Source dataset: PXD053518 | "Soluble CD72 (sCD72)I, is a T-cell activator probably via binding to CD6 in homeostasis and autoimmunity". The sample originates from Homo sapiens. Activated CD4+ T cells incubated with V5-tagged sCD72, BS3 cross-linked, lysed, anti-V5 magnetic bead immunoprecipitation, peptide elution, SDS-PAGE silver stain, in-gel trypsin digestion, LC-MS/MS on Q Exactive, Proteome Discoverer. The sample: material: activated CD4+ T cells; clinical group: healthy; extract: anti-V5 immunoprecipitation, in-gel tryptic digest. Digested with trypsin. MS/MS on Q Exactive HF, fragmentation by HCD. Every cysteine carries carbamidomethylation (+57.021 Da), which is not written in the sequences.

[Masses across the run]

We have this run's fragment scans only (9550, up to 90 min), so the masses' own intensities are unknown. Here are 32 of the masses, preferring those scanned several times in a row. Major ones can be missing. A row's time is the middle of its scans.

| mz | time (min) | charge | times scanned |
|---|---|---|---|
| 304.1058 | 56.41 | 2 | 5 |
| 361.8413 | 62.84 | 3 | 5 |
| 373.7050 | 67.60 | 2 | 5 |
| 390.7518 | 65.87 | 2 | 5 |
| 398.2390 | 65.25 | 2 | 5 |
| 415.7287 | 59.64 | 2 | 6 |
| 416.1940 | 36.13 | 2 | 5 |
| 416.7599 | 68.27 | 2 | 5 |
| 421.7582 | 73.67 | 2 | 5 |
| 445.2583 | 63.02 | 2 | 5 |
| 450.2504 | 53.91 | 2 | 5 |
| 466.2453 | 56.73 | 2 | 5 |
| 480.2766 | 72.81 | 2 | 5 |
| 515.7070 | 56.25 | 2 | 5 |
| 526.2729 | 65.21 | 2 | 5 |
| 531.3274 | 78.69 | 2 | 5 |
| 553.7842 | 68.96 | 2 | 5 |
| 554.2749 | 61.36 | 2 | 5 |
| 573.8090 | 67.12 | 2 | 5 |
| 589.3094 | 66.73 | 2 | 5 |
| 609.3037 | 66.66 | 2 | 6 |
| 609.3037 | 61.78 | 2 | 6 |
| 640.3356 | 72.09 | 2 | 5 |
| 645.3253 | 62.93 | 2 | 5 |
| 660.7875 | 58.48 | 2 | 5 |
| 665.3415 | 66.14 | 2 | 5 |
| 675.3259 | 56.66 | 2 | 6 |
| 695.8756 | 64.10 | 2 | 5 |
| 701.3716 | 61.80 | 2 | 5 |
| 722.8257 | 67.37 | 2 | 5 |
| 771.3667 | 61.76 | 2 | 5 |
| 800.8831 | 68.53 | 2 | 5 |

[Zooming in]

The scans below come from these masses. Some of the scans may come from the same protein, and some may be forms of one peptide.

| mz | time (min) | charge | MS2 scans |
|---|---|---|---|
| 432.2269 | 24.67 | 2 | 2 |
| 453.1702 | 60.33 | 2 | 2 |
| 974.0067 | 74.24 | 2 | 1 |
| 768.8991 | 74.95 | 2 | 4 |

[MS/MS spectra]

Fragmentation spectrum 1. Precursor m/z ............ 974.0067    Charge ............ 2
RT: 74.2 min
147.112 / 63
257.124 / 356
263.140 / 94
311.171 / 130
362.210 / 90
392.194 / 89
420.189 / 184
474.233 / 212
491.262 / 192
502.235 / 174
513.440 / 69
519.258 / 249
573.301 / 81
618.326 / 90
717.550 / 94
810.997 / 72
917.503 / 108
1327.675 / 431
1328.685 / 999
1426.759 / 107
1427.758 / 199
Possible sequences: {"SVAGGFVYTYKLVNNGEK picked at isotope +1": "tentative"}
Protein: Splicing factor 3B subunit 3 (SF3B3, Q15393), if the peptide is right
Annotated peaks:
147.112 → y1
1328.685 → y11
1427.758 → y12
519.258 → b6
618.326 → b7
491.262 → a6

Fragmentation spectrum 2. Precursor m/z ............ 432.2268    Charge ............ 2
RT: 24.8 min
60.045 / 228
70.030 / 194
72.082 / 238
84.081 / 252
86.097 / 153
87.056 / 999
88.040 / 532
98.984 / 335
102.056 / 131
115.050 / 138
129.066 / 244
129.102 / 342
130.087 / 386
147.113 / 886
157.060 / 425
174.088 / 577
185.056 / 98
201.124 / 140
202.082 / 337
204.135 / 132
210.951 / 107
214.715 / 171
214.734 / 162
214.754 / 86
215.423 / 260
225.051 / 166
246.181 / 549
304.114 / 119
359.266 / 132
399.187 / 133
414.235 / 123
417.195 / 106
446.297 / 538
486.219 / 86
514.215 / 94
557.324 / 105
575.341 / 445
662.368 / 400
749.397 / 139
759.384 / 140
Possible sequences: {"NSSELSVK": "firm"}
Protein: Epidermal growth factor receptor kinase substrate 8-like protein 1 (EPS8L1, Q8TE68)
Annotated peaks:
147.113 → y1
246.181 → y2
446.297 → y4
575.341 → y5
662.368 → y6
749.397 → y7
202.082 → b2
129.102 → y1-H2O
130.087 → y1-NH3
557.324 → y5-H2O
185.056 → b2-NH3
514.215 → b5-NH3
87.056 → a1
174.088 → a2
201.124 → internal-LS
304.114 → internal-SSE
417.195 → internal-SSEL
60.045 → S immonium
72.082 → V immonium
84.081 → K-NH3 immonium
86.097 → L/I immonium
102.056 → E immonium

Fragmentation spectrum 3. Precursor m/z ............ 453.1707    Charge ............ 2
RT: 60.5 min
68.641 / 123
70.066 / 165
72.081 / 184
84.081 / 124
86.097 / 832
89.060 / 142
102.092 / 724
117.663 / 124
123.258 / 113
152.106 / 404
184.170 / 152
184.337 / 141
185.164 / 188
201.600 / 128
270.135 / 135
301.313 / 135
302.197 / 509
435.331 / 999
Possible sequences: unidentified

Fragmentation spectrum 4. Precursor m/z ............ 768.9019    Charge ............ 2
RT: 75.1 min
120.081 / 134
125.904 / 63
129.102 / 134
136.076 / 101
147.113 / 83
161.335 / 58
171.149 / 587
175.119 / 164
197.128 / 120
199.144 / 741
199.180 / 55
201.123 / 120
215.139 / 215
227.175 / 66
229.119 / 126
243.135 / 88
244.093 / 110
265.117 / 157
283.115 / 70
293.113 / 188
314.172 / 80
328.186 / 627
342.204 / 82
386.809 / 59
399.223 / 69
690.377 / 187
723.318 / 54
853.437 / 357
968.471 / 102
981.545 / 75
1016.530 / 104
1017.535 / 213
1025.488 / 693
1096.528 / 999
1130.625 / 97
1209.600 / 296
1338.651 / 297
Possible sequences: unknown

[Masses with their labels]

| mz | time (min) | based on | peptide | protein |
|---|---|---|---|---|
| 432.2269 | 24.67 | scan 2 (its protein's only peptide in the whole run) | NSSELSVK | EPS8L1 (rests on one peptide) |
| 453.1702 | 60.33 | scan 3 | unlabelled | - |
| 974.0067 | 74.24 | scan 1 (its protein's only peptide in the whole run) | SVAGGFVYTYKLVNNGEK picked at isotope +1 (uncertain) | SF3B3, if the peptide is right (rests on one peptide) |
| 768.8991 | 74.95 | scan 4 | unlabelled | - |